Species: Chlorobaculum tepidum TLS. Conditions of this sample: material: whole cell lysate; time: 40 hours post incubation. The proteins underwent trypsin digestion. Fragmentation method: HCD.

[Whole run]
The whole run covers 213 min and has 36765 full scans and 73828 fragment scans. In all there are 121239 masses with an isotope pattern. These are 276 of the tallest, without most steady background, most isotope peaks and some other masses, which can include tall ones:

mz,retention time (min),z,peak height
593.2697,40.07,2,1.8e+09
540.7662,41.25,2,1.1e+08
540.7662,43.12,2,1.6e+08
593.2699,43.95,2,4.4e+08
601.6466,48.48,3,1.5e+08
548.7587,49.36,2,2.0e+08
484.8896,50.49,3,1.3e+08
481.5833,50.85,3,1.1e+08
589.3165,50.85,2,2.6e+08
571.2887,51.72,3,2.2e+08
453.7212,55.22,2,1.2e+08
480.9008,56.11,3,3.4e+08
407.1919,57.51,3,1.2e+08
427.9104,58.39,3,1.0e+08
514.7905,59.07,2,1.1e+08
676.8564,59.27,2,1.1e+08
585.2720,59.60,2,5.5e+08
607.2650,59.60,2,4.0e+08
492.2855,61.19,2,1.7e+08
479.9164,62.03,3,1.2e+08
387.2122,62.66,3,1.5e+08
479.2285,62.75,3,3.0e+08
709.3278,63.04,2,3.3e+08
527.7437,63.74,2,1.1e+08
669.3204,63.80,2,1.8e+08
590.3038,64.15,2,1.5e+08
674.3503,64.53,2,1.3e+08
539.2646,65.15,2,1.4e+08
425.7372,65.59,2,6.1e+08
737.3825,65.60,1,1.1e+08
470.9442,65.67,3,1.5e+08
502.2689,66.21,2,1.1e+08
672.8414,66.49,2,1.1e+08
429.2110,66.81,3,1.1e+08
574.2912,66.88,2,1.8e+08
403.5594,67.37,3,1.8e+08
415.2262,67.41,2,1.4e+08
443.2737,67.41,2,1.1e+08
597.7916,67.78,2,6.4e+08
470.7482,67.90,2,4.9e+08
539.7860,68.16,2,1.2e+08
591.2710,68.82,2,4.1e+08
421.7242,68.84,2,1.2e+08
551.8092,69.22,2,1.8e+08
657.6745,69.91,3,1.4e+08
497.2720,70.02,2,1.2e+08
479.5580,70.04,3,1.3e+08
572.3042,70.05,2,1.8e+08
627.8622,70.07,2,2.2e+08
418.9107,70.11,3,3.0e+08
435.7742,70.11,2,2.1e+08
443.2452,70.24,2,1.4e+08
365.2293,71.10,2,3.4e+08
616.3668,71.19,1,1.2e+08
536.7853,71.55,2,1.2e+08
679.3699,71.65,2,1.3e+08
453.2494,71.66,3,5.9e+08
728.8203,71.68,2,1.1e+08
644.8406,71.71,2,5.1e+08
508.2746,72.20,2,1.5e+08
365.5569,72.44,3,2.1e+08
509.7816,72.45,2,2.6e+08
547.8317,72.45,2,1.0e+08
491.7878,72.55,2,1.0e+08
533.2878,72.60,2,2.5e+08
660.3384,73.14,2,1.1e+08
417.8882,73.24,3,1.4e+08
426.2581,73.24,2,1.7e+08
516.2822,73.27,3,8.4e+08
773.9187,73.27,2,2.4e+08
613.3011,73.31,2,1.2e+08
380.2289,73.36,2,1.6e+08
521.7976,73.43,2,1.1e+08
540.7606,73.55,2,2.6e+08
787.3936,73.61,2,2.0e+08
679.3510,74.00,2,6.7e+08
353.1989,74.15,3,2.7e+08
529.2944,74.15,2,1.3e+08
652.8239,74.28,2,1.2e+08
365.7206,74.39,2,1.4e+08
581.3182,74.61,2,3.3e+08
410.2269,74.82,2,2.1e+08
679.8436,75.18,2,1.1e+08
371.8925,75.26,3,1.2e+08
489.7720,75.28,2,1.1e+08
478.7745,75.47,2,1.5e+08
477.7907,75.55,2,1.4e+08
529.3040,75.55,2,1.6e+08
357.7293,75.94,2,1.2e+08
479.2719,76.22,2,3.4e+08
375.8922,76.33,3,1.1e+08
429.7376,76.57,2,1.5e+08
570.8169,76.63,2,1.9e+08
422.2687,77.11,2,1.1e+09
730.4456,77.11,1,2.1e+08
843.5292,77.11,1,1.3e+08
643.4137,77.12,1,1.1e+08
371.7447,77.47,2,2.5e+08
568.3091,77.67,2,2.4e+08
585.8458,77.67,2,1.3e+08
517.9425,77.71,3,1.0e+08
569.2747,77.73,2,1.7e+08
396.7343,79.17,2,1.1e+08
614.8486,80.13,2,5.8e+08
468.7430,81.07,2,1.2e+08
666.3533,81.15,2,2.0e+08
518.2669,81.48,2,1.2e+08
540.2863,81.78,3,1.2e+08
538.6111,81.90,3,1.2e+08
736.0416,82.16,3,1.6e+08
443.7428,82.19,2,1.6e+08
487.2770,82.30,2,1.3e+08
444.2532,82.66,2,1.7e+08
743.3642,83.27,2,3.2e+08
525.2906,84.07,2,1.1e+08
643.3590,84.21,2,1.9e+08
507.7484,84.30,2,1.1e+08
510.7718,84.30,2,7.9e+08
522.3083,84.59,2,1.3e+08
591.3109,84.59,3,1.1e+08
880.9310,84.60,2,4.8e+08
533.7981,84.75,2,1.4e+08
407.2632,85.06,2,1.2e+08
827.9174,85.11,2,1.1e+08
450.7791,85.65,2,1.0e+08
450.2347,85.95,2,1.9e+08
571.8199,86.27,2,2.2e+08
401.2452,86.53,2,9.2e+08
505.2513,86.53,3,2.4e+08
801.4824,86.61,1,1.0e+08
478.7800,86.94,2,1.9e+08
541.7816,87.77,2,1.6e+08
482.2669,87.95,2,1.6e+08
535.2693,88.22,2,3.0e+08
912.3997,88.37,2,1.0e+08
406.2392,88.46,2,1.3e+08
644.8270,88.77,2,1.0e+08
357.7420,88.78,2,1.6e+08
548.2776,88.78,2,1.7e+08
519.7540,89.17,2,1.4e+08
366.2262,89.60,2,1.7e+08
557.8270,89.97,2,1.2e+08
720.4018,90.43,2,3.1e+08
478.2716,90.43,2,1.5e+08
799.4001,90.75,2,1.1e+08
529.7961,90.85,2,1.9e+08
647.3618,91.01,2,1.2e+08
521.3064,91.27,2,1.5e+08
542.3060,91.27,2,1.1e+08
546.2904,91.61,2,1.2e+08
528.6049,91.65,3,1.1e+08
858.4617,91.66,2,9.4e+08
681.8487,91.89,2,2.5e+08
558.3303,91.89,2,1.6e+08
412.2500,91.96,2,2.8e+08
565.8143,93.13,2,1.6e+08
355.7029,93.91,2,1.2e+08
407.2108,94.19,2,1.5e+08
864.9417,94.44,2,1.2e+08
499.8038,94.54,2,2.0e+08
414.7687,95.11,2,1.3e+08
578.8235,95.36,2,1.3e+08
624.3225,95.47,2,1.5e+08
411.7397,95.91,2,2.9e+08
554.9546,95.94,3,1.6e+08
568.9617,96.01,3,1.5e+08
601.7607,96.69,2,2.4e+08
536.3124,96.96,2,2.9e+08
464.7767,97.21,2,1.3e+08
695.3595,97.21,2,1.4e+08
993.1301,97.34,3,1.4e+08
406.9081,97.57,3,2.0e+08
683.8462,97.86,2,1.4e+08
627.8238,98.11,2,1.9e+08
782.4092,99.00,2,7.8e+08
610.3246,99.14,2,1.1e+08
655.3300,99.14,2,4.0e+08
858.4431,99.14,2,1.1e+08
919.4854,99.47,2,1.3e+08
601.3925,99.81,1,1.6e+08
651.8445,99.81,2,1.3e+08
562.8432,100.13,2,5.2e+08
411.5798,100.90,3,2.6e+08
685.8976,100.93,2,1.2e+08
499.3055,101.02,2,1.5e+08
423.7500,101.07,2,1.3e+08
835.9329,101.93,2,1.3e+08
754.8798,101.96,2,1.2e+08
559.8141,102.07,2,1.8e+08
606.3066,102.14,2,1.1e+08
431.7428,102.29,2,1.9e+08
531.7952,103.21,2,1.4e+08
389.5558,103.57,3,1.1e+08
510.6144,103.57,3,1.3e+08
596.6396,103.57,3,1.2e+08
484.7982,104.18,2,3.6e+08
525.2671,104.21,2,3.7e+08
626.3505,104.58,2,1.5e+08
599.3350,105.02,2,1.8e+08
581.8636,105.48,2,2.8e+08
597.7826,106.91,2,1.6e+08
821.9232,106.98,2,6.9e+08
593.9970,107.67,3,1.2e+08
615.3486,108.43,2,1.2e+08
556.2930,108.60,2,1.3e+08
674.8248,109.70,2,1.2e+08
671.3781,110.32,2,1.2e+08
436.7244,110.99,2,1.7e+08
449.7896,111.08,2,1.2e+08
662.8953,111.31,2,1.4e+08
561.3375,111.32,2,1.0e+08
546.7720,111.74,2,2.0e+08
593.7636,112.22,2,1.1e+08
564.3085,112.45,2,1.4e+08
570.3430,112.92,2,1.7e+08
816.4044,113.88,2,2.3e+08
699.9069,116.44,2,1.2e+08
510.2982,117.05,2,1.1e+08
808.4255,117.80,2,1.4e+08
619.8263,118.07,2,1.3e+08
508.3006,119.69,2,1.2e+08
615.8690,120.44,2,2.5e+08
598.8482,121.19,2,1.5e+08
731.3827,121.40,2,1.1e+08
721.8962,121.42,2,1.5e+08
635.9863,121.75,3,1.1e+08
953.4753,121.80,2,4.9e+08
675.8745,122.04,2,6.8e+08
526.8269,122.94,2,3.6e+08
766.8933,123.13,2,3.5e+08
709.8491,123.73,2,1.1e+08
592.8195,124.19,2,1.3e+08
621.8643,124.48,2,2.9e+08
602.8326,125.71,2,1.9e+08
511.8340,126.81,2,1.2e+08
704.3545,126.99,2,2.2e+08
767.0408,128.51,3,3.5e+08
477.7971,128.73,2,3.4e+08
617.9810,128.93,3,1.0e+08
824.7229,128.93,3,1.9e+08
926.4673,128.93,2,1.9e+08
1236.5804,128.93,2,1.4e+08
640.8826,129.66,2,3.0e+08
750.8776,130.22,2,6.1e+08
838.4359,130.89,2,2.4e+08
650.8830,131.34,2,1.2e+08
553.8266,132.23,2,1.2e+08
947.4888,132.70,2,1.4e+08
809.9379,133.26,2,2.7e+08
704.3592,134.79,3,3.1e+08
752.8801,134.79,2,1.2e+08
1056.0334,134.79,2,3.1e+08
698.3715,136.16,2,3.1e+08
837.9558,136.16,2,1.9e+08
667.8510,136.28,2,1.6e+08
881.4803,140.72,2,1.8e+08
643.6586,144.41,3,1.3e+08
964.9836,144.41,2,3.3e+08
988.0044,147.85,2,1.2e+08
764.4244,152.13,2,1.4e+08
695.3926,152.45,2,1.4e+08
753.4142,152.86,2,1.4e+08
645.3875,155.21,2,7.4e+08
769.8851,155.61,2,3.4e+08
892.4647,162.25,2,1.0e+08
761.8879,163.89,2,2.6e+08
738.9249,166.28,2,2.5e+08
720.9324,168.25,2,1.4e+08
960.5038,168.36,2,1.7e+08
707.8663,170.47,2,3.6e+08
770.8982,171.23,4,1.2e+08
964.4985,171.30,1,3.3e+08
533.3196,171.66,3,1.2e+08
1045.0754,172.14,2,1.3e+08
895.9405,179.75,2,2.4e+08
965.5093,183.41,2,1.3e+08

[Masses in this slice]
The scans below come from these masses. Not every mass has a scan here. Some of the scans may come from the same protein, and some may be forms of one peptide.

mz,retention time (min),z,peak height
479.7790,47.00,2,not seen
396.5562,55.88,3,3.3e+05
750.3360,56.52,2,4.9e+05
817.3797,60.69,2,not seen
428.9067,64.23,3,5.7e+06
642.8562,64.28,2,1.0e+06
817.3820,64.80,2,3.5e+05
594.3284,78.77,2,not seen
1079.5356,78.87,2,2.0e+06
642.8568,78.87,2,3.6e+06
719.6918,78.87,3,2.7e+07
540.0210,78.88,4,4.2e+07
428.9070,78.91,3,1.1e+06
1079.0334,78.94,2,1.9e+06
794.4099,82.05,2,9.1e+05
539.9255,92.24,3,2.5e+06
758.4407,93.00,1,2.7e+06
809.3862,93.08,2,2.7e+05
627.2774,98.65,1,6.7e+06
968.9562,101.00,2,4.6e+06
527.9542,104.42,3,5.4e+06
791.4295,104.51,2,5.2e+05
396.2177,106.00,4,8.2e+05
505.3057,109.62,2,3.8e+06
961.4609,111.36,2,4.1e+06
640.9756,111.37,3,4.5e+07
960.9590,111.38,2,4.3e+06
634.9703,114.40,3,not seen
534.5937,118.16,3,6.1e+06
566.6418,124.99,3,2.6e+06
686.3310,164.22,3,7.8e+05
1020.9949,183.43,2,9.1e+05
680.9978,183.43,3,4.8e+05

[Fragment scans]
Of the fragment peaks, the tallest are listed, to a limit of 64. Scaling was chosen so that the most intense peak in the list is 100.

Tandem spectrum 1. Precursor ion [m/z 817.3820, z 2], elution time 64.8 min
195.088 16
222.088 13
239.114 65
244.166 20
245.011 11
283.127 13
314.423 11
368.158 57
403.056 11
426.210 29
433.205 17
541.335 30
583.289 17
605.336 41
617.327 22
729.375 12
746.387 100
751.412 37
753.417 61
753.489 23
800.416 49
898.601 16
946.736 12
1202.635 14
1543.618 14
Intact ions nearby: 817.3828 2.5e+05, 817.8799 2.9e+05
Possible sequences:
- THEAM[Oxidation]AALAETM[Oxidation]TPK (60%)
Assigned peaks: 239.114 [b2]; 368.158 [b3]; 244.166 [y2]; 729.375 [y7-CH4SO]

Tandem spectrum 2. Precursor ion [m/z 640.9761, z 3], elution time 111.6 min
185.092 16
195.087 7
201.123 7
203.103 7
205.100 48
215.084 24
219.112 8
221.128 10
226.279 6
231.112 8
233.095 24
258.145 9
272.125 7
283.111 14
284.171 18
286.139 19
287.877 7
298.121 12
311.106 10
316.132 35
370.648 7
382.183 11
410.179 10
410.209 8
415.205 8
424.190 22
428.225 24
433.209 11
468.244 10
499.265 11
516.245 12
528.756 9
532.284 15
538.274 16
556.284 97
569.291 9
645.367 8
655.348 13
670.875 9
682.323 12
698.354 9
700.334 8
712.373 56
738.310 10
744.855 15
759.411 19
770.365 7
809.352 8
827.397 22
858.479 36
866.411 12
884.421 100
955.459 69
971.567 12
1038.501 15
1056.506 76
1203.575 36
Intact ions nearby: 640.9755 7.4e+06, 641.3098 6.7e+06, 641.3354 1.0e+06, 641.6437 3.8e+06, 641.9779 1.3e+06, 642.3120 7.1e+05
Possible sequences:
- MTTVDGLFTAGDGVGASGHK (99%)
Assigned peaks: 884.421 [y10]; 556.284 [y6]; 1056.506 [y12]; 955.459 [y11]; 712.373 [y8]; 205.100 [a2]; 1203.575 [y13]; 316.132 [b3-H2O]; 233.095 [b2]; 428.225 [y4]; 215.084 [b2-H2O]; 827.397 [y9]; 286.139 [int. DGL]; 284.171 [y2]; 538.274 [y6-H2O]; 185.092 [int. TT-H2O]; 1038.501 [y12-H2O]; 744.855 [y16++]; 655.348 [y7]; 866.411 [y10-H2O]; 499.265 [y5]; 433.209 [b4]; 528.756 [y12++]; 700.334 [b7-H2O]; 415.205 [b4-H2O]; 203.103 [int. TT]; 201.123 [int. TV]; 195.087 [int. GH]; 272.125 [int. VDG]
Looks chimeric with: M[Oxidation]YLVNLGVSGGR/2 at m/z 641.33, with 311.106 [b2]; 424.190 [b3]; 532.284 [y6]; 645.367 [y7]; 759.411 [y8]; 858.479 [y9]; 971.567 [y10]

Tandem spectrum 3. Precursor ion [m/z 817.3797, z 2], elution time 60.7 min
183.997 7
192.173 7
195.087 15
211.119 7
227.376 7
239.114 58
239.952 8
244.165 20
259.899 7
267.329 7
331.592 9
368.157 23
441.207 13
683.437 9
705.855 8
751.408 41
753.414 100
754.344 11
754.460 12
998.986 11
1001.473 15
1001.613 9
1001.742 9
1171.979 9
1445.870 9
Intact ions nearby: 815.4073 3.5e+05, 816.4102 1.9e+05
Possible sequences:
- THEAM[Oxidation]AALAETM[Oxidation]TPK (60%)
Assigned peaks: 239.114 [b2]; 368.157 [b3]; 244.165 [y2]; 211.119 [a2]

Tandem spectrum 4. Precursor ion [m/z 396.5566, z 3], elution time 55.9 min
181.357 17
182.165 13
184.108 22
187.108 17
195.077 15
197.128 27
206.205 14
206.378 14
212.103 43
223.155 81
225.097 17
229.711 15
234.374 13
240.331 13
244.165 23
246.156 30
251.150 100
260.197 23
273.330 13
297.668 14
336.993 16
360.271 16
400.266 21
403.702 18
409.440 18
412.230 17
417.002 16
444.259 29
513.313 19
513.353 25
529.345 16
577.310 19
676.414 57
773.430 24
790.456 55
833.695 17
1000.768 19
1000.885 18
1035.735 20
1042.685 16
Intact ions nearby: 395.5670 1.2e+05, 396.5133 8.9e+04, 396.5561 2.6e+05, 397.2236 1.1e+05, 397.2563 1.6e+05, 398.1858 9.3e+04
Possible sequences:
- SVNPNYIRPK (99%)
Assigned peaks: 676.414 [y5]; 790.456 [y6]; 444.259 [y7++]; 513.353 [y4]; 773.430 [y6-NH3]; 244.165 [y2]; 400.266 [y3]; 187.108 [b2]

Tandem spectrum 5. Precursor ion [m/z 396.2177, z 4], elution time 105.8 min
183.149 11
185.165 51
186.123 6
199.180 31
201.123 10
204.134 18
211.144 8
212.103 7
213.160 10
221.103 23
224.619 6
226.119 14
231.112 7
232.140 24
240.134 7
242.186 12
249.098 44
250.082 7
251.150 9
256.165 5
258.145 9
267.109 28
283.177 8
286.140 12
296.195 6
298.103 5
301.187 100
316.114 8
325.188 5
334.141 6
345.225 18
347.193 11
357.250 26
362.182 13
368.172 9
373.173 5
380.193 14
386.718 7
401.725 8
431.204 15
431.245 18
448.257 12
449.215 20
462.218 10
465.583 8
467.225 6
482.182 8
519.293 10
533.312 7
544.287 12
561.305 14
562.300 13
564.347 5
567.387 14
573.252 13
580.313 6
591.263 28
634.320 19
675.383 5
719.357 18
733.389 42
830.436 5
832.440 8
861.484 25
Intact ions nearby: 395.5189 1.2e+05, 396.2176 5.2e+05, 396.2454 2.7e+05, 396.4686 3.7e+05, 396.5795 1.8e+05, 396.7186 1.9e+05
Possible sequences:
- GLEHLSLLKEDAEK (90%)
Assigned peaks: 591.263 [y5]; 719.357 [y6]; 573.252 [y5-H2O]; 347.193 [y3]; 462.218 [y4]; 258.145 [y2-H2O]; 832.440 [y7]
Looks chimeric with: VIIKVDAFPGK/3 at m/z 396.25, with 204.134 [y2]; 213.160 [b2]; 301.187 [y3]; 448.257 [y4]; 519.293 [y5]; 634.320 [y6]; 733.389 [y7]; 861.484 [y8]

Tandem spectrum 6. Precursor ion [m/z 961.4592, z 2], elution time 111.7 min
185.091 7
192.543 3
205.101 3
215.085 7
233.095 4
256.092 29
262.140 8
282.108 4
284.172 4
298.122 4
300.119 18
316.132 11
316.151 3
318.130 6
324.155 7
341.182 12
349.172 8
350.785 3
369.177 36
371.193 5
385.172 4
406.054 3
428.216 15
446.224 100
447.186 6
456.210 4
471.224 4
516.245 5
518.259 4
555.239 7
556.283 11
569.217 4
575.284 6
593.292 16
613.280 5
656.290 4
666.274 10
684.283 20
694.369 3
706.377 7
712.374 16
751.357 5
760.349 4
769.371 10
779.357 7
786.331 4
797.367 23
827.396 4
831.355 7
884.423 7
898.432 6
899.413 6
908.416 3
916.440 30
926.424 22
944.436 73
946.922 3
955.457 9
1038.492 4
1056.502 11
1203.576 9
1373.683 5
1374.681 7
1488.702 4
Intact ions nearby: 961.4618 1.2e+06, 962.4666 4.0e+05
Possible sequences:
- MTTVDGLFTAGDGVGASGHK selected as M+1 (99%)
Assigned peaks: 712.374 [y8]; 593.292 [y13-H2O++]; 316.132 [b3-H2O]; 556.283 [y6]; 1056.502 [y12]; 1203.576 [y13]; 955.457 [y11]; 1374.681 [y15 13C]; 215.085 [b2-H2O]; 884.423 [y10]; 1373.683 [y15]; 1488.702 [y16]; 1038.492 [y12-H2O]; 284.172 [y2]; 827.396 [y9]; 233.095 [b2]; 694.369 [y8-H2O]; 205.101 [a2]

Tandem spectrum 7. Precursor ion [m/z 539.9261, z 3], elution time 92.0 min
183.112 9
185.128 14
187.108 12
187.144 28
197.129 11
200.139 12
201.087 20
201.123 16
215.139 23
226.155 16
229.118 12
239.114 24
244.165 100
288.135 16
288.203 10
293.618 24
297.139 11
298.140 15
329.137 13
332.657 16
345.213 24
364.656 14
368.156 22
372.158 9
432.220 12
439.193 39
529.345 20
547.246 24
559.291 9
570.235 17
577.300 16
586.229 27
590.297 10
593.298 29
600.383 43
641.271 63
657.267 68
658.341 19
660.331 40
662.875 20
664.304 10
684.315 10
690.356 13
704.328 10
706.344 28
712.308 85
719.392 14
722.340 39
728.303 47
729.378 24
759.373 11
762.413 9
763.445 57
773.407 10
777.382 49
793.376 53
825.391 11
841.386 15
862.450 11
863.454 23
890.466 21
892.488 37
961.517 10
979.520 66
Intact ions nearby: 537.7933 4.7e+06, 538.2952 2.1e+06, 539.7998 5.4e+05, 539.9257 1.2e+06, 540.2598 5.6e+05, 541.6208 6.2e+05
Possible sequences:
- THEAM[Oxidation]AALAETMTPK (99%)
Assigned peaks: 244.165 [y2]; 657.267 [b6]; 777.382 [y7]; 728.303 [b7]; 439.193 [b4]; 706.344 [y6]; 586.229 [b5]; 345.213 [y3]; 239.114 [b2]; 293.618 [b5++]; 368.156 [b3]; 890.466 [y8]; 577.300 [y5]; 226.155 [y2-H2O]; 841.386 [b8]; 364.656 [b7++]; 329.137 [b6++]; 759.373 [y7-H2O]; 664.304 [b7-CH4SO]; 590.297 [y11++]; 559.291 [y5-H2O]

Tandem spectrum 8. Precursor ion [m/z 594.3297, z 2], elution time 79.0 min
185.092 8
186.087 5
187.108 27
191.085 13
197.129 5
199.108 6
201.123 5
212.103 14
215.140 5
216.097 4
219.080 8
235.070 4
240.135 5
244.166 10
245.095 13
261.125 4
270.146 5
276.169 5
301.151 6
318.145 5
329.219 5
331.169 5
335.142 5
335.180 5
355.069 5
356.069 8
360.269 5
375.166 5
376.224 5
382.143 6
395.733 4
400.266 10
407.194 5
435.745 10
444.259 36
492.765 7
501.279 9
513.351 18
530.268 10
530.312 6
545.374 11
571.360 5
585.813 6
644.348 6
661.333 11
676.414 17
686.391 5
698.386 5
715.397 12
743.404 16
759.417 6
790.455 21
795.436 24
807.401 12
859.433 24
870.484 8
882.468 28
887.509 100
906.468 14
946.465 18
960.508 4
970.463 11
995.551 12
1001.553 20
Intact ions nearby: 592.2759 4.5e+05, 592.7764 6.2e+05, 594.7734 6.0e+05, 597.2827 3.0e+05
Same neutral mass as scan 4, in a different charge state, but 23 min later. The peaks in common include scan 4's b2, y2, y3, y4, y5, y6 and y7++.
Possible sequences:
- SVNPNYIRPK (99%)
Assigned peaks: 887.509 [y7]; 444.259 [y7++]; 187.108 [b2]; 790.455 [y6]; 1001.553 [y8]; 513.351 [y4]; 676.414 [y5]; 212.103 [int. NP]; 244.166 [y2]; 400.266 [y3]; 435.745 [y7-NH3++]; 501.279 [y8++]; 870.484 [y7-NH3]; 492.765 [y8-NH3++]; 530.312 [int. YIRP]; 644.348 [int. PNYIR]; 301.151 [b3]; 585.813 [precursor-NH3++]; 375.166 [int. PNY]; 395.733 [y6++]

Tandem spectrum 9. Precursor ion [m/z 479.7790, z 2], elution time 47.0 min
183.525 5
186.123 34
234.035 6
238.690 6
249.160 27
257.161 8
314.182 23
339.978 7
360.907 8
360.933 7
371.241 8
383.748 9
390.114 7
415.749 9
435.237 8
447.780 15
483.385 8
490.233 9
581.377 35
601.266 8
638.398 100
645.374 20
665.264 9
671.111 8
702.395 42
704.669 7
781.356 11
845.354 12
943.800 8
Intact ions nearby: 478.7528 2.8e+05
Possible sequences:
- AGKGPILM[Oxidation]R (99%)
Assigned peaks: 638.398 [y6-CH4SO]; 702.395 [y6]; 581.377 [y5-CH4SO]; 314.182 [b4]; 645.374 [y5]; 447.780 [precursor-CH4SO++]; 415.749 [y7++]; 383.748 [y7-CH4SO++]; 435.237 [y3]; 371.241 [y3-CH4SO]; 257.161 [b3]

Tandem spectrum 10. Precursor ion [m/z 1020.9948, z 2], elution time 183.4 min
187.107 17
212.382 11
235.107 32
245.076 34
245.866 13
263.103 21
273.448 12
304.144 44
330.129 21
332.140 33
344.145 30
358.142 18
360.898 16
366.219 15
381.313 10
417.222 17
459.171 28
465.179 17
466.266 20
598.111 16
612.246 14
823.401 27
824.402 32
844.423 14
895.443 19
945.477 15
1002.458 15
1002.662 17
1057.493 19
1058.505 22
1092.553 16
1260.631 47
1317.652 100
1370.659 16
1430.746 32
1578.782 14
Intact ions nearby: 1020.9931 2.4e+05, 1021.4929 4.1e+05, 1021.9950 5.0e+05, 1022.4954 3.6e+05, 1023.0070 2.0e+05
Possible sequences:
- DVDEVIAEIYAPMETFAK (90%)
Assigned peaks: 459.171 [b4]; 823.401 [y7]; 1058.505 [y9 13C]; 330.129 [b3]; 466.266 [y4]; 1057.493 [y9]; 187.107 [a2]; 1370.659 [y12]

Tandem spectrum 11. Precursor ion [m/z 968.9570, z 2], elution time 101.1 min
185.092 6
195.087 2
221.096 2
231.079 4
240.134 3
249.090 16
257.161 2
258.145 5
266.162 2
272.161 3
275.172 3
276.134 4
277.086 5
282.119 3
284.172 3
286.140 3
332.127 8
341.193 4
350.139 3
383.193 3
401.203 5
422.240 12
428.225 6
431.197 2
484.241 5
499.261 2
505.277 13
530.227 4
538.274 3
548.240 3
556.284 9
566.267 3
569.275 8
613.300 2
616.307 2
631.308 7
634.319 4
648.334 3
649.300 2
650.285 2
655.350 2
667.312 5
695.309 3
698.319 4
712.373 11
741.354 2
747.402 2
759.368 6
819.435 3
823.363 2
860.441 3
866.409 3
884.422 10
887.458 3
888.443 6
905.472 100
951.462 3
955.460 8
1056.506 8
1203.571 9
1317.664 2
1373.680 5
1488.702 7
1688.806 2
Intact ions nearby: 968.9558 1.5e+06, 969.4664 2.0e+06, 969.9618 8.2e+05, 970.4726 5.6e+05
Compared with scan 2, this peptide measures about 15.99 Da heavier. Shared peaks include scan 2's y5, y6, y7, y8, y10, y11, y12 and y13. Shifted by that mass: that scan's b2 to 249.090.
Possible sequences:
- M[Oxidation]TTVDGLFTAGDGVGASGHK (99%)
Assigned peaks: 249.090 [b2]; 712.373 [y8]; 884.422 [y10]; 556.284 [y6]; 1203.571 [y13]; 1056.506 [y12]; 955.460 [y11]; 332.127 [b3-H2O]; 1488.702 [y16]; 428.225 [y4]; 185.092 [b2-CH4SO]; 1373.680 [y15]; 231.079 [b2-H2O]; 341.193 [y3]; 350.139 [b3]; 866.409 [y10-H2O]; 284.172 [y2]; 538.274 [y6-H2O]; 286.140 [b3-CH4SO]; 282.119 [int. SGH]; 221.096 [a2]; 655.350 [y7]; 499.261 [y5]; 431.197 [b4-H2O]; 266.162 [y2-H2O]

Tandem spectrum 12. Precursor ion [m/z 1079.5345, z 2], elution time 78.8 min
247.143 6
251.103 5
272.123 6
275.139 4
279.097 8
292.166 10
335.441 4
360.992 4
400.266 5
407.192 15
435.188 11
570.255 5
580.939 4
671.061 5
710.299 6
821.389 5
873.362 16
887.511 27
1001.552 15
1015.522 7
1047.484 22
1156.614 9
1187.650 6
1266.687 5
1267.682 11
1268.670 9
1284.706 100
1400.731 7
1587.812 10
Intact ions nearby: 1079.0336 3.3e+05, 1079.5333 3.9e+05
Possible sequences:
- YKDYSTDPSVNPNYIRPK selected as M+1 (90%)
Assigned peaks: 1284.706 [y11]; 887.511 [y7]; 873.362 [b7]; 407.192 [b3]; 1001.552 [y8]; 1267.682 [y11-NH3]; 1587.812 [y14]; 292.166 [b2]; 279.097 [int. DY]; 1187.650 [y10]; 400.266 [y3]; 570.255 [b4]; 1266.687 [y11-H2O]; 251.103 [int. YS]; 275.139 [b2-NH3]

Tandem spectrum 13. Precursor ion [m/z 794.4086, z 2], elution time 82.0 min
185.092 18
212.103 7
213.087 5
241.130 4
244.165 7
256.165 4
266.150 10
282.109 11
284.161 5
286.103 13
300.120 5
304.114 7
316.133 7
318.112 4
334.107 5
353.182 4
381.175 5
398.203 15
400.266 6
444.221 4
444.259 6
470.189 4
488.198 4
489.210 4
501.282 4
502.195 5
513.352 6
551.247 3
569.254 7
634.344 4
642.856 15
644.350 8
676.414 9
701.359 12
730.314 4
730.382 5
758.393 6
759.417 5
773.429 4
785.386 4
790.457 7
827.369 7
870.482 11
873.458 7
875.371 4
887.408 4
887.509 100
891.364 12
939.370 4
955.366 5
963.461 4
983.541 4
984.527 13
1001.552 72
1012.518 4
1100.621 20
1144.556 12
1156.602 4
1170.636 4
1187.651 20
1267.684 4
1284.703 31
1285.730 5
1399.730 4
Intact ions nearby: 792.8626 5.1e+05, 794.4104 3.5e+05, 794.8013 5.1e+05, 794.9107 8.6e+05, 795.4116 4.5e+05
Relative to scan 4, this peptide measures about 400.15 Da heavier. Recurring here: scan 4's y2, y3, y4, y5, y6 and y7++.
Possible sequences:
- STDPSVNPNYIRPK (99%)
Assigned peaks: 887.509 [y7]; 1001.552 [y8]; 1284.703 [y11]; 1187.651 [y10]; 1100.621 [y9]; 185.092 [int. PS]; 642.856 [y11++]; 398.203 [int. PSVN]; 984.527 [y8-NH3]; 286.103 [b3-H2O]; 282.109 [int. DPS-H2O]; 870.482 [y7-NH3]; 266.150 [int. PSV-H2O]; 676.414 [y5]; 644.350 [int. PNYIR]; 244.165 [y2]; 790.457 [y6]; 304.114 [b3]; 212.103 [int. NP]; 569.254 [b6-H2O]; 400.266 [y3]; 513.352 [y4]; 444.259 [y7++]; 213.087 [int. DP]; 284.161 [int. PSV]; 300.120 [int. DPS]; 488.198 [b5]; 1170.636 [y10-NH3]; 489.210 [int. NPNY]; 1399.730 [y12]; 1267.684 [y11-NH3]; 501.282 [y8++]; 773.429 [y6-NH3]; 634.344 [y11-NH3++]; 470.189 [b5-H2O]

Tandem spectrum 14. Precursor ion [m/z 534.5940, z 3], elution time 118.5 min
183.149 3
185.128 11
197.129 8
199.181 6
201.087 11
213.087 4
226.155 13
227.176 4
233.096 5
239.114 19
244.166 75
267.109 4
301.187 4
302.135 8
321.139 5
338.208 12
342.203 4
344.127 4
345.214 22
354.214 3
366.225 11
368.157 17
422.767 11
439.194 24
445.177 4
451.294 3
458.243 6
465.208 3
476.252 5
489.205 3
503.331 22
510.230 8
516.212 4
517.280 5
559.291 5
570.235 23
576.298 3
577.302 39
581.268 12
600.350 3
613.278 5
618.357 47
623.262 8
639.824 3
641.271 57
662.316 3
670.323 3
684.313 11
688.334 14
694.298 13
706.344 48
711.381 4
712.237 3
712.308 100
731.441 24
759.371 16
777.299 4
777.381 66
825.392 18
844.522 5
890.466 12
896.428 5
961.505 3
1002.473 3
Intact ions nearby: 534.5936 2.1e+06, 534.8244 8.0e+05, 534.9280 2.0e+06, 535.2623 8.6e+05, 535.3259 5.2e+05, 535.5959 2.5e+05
Compared with scan 7, the neutral mass is about 16.00 Da lighter. Recurring here: scan 7's b3, b4, y2, y3, y5, y6, y7 and y8. Shifted by that mass, divided by the ion's charge: that scan's b5 to 570.235, b6 to 641.271, b6++ to 321.139, b7 to 712.308, b8 to 825.392.
Possible sequences:
- THEAMAALAETMTPK (99%)
Assigned peaks: 712.308 [b7]; 244.166 [y2]; 777.381 [y7]; 641.271 [b6]; 706.344 [y6]; 577.302 [y5]; 439.194 [b4]; 570.235 [b5]; 345.214 [y3]; 239.114 [b2]; 825.392 [b8]; 368.157 [b3]; 759.371 [y7-H2O]; 688.334 [y6-H2O]; 226.155 [y2-H2O]; 694.298 [b7-H2O]; 890.466 [y8]; 684.313 [a7]; 201.087 [int. EA]; 185.128 [int. AL]; 623.262 [b6-H2O]; 302.135 [int. AET]; 458.243 [y4-H2O]; 476.252 [y4]; 613.278 [a6]; 559.291 [y5-H2O]; 233.096 [int. TM]; 321.139 [b6++]; 896.428 [b9]; 267.109 [int. HE]; 961.505 [y9]

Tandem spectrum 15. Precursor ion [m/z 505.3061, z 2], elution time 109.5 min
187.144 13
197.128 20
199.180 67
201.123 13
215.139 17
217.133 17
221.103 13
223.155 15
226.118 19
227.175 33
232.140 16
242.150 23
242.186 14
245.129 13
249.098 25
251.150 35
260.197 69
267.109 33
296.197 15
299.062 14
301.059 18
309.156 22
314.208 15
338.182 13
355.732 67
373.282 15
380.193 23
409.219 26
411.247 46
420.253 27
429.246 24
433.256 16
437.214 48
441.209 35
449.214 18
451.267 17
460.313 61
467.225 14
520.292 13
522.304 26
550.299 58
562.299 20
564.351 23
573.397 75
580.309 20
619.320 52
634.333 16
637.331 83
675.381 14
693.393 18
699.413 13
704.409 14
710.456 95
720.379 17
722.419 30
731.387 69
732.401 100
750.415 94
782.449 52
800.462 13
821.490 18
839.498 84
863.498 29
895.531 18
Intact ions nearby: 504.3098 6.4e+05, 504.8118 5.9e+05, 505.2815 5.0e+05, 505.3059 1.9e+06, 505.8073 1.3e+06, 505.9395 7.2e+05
Possible sequences:
- GLEHLSLLK (99%)
Assigned peaks: 732.401 [b7-H2O]; 710.456 [y6]; 750.415 [b7]; 839.498 [y7]; 637.331 [b6]; 573.397 [y5]; 260.197 [y2]; 199.180 [int. LL-CO]; 355.732 [y6++]; 460.313 [y4]; 550.299 [b5]; 619.320 [b6-H2O]; 437.214 [b4]; 411.247 [y7-H2O++]; 251.150 [int. HL]; 267.109 [int. EH]; 227.175 [int. LL]; 722.419 [a7]; 863.498 [b8]; 420.253 [y7++]; 522.304 [a5]; 409.219 [a4]; 249.098 [int. EH-H2O]; 380.193 [int. LEH]; 821.490 [y7-H2O]; 451.267 [int. HLSL]; 314.208 [int. LSL]; 373.282 [y3]; 296.197 [int. LSL-H2O]; 223.155 [int. HL-CO]; 467.225 [int. EHLS]; 242.186 [y2-H2O]; 201.123 [int. LS]; 338.182 [int. HLS]

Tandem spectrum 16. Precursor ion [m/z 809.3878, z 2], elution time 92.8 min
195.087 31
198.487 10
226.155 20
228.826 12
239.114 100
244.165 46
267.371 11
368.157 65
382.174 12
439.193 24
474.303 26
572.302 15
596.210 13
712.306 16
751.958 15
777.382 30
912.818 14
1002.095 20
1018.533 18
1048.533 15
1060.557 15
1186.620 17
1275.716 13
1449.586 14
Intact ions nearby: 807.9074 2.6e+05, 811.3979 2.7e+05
Same neutral mass as scan 7, in a different charge state. A modification may sit on another residue here, which would move the fragments between the two sites. Recurring here: scan 7's b2, b3, b4 and y2.
Possible sequences:
- THEAMAALAETM[Oxidation]TPK (85%)
- THEAM[Oxidation]AALAETMTPK (5%)
Localization is not certain.
Assigned peaks, taking the likeliest candidate: 239.114 [b2]; 368.157 [b3]; 244.165 [y2]; 777.382 [precursor-CH4SO++]; 439.193 [b4]; 226.155 [y2-H2O]; 1186.620 [y12-CH4SO]; 712.306 [b7]; 1048.533 [y10]

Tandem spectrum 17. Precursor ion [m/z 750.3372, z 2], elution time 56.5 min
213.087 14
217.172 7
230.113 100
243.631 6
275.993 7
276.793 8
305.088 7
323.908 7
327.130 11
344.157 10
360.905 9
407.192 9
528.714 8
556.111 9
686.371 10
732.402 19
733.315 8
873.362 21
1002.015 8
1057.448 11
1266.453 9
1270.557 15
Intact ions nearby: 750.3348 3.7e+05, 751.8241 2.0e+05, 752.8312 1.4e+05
Possible sequences:
- YKDYSTDPSVNPN (90%)
Assigned peaks: 230.113 [y2]; 873.362 [b7]; 1270.557 [b11]; 213.087 [y2-NH3]; 1057.448 [b9]; 327.130 [y3-NH3]; 344.157 [y3]; 407.192 [b3]

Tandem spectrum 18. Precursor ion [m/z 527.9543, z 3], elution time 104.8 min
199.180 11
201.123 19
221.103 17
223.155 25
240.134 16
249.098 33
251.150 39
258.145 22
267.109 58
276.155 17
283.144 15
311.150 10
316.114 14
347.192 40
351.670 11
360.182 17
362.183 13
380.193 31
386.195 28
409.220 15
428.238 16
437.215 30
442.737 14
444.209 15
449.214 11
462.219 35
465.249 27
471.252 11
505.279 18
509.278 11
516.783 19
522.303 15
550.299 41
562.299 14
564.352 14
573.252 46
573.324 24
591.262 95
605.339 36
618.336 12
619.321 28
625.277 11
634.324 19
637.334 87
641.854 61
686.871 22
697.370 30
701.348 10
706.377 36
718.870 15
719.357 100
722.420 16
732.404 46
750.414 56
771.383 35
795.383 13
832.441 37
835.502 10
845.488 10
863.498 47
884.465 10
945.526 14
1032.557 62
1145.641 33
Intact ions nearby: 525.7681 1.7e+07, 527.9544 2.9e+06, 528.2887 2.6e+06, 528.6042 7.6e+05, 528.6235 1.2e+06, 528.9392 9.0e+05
Same neutral mass as scan 5, at another charge. The peaks in common include scan 5's y3, y4, y5, y6 and y7.
Possible sequences:
- GLEHLSLLKEDAEK (99%)
Assigned peaks: 719.357 [y6]; 591.262 [y5]; 637.334 [b6]; 1032.557 [y9]; 641.854 [y11++]; 267.109 [int. EH]; 750.414 [b7]; 863.498 [b8]; 573.252 [y5-H2O]; 732.404 [b7-H2O]; 550.299 [b5]; 347.192 [y3]; 251.150 [int. HL]; 832.441 [y7]; 706.377 [y12++]; 462.219 [y4]; 249.098 [int. EH-H2O]; 1145.641 [y10]; 380.193 [int. LEH]; 697.370 [y12-H2O++]; 437.215 [b4]; 619.321 [b6-H2O]; 223.155 [int. HL-CO]; 573.324 [y10++]; 258.145 [y2-H2O]; 201.123 [int. LS]; 516.783 [y9++]; 276.155 [y2]; 360.182 [y6++]; 428.238 [y11+++]; 722.420 [a7]; 444.209 [y4-H2O]; 409.220 [a4]; 522.303 [a5]; 316.114 [int. EDA]; 945.526 [y8]; 362.183 [int. LEH-H2O]; 618.336 [b11++]; 471.252 [y12+++]; 351.670 [y6-NH3++]; 845.488 [b8-H2O]; 835.502 [a8]; 701.348 [y6-H2O]

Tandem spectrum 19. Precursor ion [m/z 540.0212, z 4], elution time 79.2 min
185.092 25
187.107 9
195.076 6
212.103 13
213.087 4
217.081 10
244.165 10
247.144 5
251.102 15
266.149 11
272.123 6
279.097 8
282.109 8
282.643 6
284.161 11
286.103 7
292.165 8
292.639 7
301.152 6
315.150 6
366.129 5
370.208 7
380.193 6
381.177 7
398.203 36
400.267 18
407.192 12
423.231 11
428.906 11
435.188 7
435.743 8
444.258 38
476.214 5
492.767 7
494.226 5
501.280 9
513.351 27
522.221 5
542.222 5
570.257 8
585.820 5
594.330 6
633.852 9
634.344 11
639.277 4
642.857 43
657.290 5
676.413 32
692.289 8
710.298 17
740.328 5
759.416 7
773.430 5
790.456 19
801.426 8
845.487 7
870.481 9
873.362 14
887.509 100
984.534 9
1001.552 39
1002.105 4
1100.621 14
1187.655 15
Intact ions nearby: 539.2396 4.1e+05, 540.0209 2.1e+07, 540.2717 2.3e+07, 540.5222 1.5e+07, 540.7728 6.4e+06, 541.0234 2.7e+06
Against scan 13, the neutral mass is about 569.25 Da heavier. Shared peaks include that scan's y6, y7, y7++, y8, y8++, y9, y10 and y11++. Moved by the same mass: that scan's b3 to 873.362 (b7 here).
Possible sequences:
- YKDYSTDPSVNPNYIRPK (99%)
Assigned peaks: 887.509 [y7]; 642.857 [y11++]; 1001.552 [y8]; 444.258 [y7++]; 398.203 [int. PSVN]; 676.413 [y5]; 513.351 [y4]; 185.092 [int. PS]; 790.456 [y6]; 400.267 [y3]; 251.102 [int. YS]; 1187.655 [y10]; 1100.621 [y9]; 873.362 [b7]; 212.103 [int. NP]; 407.192 [b3]; 266.149 [int. PSV-H2O]; 284.161 [int. PSV]; 428.906 [y11+++]; 634.344 [y11-NH3++]; 217.081 [int. TD]; 244.165 [y2]; 870.481 [y7-NH3]; 633.852 [y11-H2O++]; 501.280 [y8++]; 187.107 [int. SV]; 984.534 [y8-NH3]; 292.165 [b2]; 570.257 [b4]; 279.097 [int. DY]; 435.743 [y7-NH3++]; 492.767 [y8-NH3++]; 594.330 [y10++]; 301.152 [int. SVN]; 366.129 [int. DYS]; 773.430 [y6-NH3]; 657.290 [b5]; 740.328 [b6-H2O]; 494.226 [int. KDYS]; 585.820 [y10-NH3++]; 639.277 [b5-H2O]; 213.087 [int. DP]

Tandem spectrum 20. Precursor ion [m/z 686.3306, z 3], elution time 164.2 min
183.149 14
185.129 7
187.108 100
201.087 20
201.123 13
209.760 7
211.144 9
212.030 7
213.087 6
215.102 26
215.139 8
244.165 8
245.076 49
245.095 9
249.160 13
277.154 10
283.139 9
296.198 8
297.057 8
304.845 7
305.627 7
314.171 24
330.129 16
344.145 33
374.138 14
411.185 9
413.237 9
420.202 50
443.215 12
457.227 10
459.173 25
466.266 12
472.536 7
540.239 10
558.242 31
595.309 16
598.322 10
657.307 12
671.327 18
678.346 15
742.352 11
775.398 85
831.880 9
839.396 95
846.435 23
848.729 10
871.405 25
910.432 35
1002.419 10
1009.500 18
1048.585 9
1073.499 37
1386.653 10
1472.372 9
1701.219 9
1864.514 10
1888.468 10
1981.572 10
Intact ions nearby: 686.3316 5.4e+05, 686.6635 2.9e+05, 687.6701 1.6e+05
Against scan 10, the neutral mass is about 15.99 Da heavier. The peaks in common include scan 10's b3, b4 and y4. Moved by the same mass: that scan's y7 to 839.396, y9 to 1073.499, y12 to 1386.653.
Possible sequences:
- DVDEVIAEIYAPM[Oxidation]ETFAK (99%)
Assigned peaks: 187.108 [a2]; 839.396 [y7]; 775.398 [y7-CH4SO]; 420.202 [y7++]; 245.076 [int. DE]; 1073.499 [y9]; 910.432 [y8]; 344.145 [int. VDE]; 558.242 [b5]; 215.102 [b2]; 871.405 [b8]; 459.173 [b4]; 314.171 [int. IAE]; 846.435 [y8-CH4SO]; 201.087 [int. AE]; 671.327 [b6]; 1009.500 [y9-CH4SO]; 330.129 [b3]; 595.309 [y5]; 678.346 [y6-CH4SO]; 374.138 [int. PM[Oxidation]E]; 249.160 [int. IY-CO]; 201.123 [y2-NH3]; 466.266 [y4]; 443.215 [int. VDEV]; 457.227 [int. DEVI]; 1386.653 [y12]; 277.154 [int. IY]; 413.237 [int. EVIA]; 245.095 [int. PM[Oxidation]]; 185.129 [int. IA]

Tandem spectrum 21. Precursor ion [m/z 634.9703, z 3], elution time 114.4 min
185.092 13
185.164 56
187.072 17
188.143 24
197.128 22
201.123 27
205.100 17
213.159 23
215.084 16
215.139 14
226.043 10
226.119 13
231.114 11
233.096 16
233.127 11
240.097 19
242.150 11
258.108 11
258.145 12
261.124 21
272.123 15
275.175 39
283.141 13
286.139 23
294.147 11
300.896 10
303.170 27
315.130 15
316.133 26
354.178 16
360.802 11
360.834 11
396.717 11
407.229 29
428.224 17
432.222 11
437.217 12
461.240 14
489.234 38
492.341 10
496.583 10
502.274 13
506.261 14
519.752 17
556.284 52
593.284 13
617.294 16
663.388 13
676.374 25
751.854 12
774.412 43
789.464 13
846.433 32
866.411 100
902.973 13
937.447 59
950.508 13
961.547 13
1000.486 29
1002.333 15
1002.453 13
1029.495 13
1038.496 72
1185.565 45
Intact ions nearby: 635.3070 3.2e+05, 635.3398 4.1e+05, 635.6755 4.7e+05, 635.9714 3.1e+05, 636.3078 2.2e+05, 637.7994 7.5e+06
Possible sequences:
- MTTVDGLFTAGD[Dehydrated]GVGASGHK (35%)
Assigned peaks: 866.411 [y10]; 1038.496 [y12]; 937.447 [y11]; 556.284 [y6]; 1185.565 [y13]; 316.133 [b3-H2O]; 286.139 [int. DGL]; 519.752 [y12++]; 205.100 [a2]; 428.224 [y4]; 215.084 [b2-H2O]; 233.096 [b2]; 272.123 [int. VDG]; 593.284 [y13++]

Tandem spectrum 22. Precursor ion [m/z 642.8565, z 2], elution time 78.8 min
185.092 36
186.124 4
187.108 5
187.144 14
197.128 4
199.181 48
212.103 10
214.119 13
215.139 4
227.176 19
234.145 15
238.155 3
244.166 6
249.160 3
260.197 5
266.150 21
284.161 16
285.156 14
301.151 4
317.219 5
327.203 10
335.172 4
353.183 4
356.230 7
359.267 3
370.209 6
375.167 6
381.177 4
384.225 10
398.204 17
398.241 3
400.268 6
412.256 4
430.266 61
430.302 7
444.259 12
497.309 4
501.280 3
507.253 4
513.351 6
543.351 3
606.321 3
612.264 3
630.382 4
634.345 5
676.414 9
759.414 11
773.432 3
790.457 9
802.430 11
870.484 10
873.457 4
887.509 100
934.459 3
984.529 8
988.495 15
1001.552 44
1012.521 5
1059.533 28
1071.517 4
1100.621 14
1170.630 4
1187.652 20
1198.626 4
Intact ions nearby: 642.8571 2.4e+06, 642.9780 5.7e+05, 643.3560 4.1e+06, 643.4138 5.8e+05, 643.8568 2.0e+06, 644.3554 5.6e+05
Relative to scan 4, this peptide measures about 97.05 Da heavier. The peaks in common include that scan's y2, y3, y4, y5, y6 and y7++. Shifted by that mass: scan 4's b2 to 284.161 (b3 here).
Possible sequences:
- PSVNPNYIRPK (99%)
Assigned peaks: 887.509 [y7]; 1001.552 [y8]; 185.092 [b2]; 266.150 [b3-H2O]; 1187.652 [y10]; 398.204 [b4]; 284.161 [b3]; 1100.621 [y9]; 214.119 [int. VN]; 444.259 [y7++]; 870.484 [y7-NH3]; 212.103 [int. NP]; 790.457 [y6]; 676.414 [y5]; 984.529 [y8-NH3]; 513.351 [y4]; 375.167 [int. PNY]; 370.209 [a4]; 244.166 [y2]; 400.268 [y3]; 187.108 [int. SV]; 634.345 [precursor-NH3++]; 1170.630 [y10-NH3]; 381.177 [b4-NH3]; 186.124 [int. VN-CO]; 301.151 [int. SVN]; 501.280 [y8++]; 773.432 [y6-NH3]

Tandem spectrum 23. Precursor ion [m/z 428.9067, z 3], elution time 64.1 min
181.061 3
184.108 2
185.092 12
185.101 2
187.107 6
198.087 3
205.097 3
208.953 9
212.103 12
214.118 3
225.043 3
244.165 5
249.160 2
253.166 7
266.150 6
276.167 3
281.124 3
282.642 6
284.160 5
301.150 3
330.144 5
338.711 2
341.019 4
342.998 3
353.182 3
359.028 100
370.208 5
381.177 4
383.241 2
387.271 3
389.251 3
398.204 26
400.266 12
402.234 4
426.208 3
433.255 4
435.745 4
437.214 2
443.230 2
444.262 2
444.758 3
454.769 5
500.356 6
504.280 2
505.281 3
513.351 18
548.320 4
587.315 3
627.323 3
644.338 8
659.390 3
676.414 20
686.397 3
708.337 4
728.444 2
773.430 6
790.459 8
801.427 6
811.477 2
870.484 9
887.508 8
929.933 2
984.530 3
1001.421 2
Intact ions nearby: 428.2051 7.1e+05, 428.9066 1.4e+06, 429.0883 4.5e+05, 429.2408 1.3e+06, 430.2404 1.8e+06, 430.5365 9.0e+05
The same neutral mass as scan 22, in a different charge state, but 15 min earlier. The peaks in common include scan 22's b4, y2, y3, y4, y5, y6, y7 and y7++.
Possible sequences:
- PSVNPNYIRPK (99%)
Assigned peaks: 398.204 [b4]; 676.414 [y5]; 513.351 [y4]; 185.092 [b2]; 400.266 [y3]; 870.484 [y7-NH3]; 887.508 [y7]; 790.459 [y6]; 266.150 [b3-H2O]; 773.430 [y6-NH3]; 284.160 [b3]; 244.165 [y2]; 370.208 [a4]; 381.177 [b4-NH3]; 435.745 [y7-NH3++]; 433.255 [int. YIR]; 301.150 [int. SVN]; 984.530 [y8-NH3]; 659.390 [y5-NH3]; 383.241 [y3-NH3]; 338.711 [y5++]; 444.262 [y7++]

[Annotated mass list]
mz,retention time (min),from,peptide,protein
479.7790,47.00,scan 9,AGKGPILM[Oxidation]R,apsA
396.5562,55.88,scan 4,SVNPNYIRPK,apsA
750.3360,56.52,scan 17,YKDYSTDPSVNPN,apsA
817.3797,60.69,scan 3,THEAM[Oxidation]AALAETM[Oxidation]TPK (uncertain),"apsA, if the peptide is right"
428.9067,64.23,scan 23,PSVNPNYIRPK,apsA
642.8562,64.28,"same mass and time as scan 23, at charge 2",PSVNPNYIRPK,apsA
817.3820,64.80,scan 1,THEAM[Oxidation]AALAETM[Oxidation]TPK (uncertain),"apsA, if the peptide is right"
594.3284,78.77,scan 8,SVNPNYIRPK,apsA
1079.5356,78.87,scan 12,YKDYSTDPSVNPNYIRPK selected as M+1,apsA
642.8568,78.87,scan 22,PSVNPNYIRPK,apsA
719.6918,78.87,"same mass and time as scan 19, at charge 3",YKDYSTDPSVNPNYIRPK,apsA
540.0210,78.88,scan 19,YKDYSTDPSVNPNYIRPK,apsA
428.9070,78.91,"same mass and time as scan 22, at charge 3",PSVNPNYIRPK,apsA
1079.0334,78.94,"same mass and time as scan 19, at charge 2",YKDYSTDPSVNPNYIRPK,apsA
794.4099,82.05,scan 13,STDPSVNPNYIRPK,apsA
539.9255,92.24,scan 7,THEAM[Oxidation]AALAETMTPK,apsA
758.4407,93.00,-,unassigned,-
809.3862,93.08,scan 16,THEAMAALAETM[Oxidation]TPK (site uncertain),apsA
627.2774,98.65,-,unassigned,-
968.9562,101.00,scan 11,M[Oxidation]TTVDGLFTAGDGVGASGHK,apsA
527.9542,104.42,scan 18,GLEHLSLLKEDAEK,apsA
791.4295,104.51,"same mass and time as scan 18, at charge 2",GLEHLSLLKEDAEK,apsA
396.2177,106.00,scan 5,GLEHLSLLKEDAEK,apsA
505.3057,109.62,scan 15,GLEHLSLLK,apsA
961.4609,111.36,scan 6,MTTVDGLFTAGDGVGASGHK selected as M+1,apsA
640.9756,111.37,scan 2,MTTVDGLFTAGDGVGASGHK,apsA
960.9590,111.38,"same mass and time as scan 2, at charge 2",MTTVDGLFTAGDGVGASGHK,apsA
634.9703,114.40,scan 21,MTTVDGLFTAGD[Dehydrated]GVGASGHK (only a guess),"apsA, if the peptide is right"
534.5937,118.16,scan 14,THEAMAALAETMTPK,apsA
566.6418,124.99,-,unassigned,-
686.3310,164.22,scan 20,DVDEVIAEIYAPM[Oxidation]ETFAK,apsA
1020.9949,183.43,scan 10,DVDEVIAEIYAPMETFAK,apsA
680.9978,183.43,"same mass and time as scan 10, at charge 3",DVDEVIAEIYAPMETFAK,apsA

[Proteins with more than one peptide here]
- Scans 2, 4, 5, 6, 7, 8, 9, 10, 11, 12, 13, 14, 15, 16, 17, 18, 19, 20, 22 and 23: 11 peptides of Adenylylsulfate reductase, alpha subunit (apsA, Q8KE27). These scans cover residues 345-368, 445-464, 497-532 and 563-576 of its 658 residues. Scans 1, 3 and 21 may belong here too.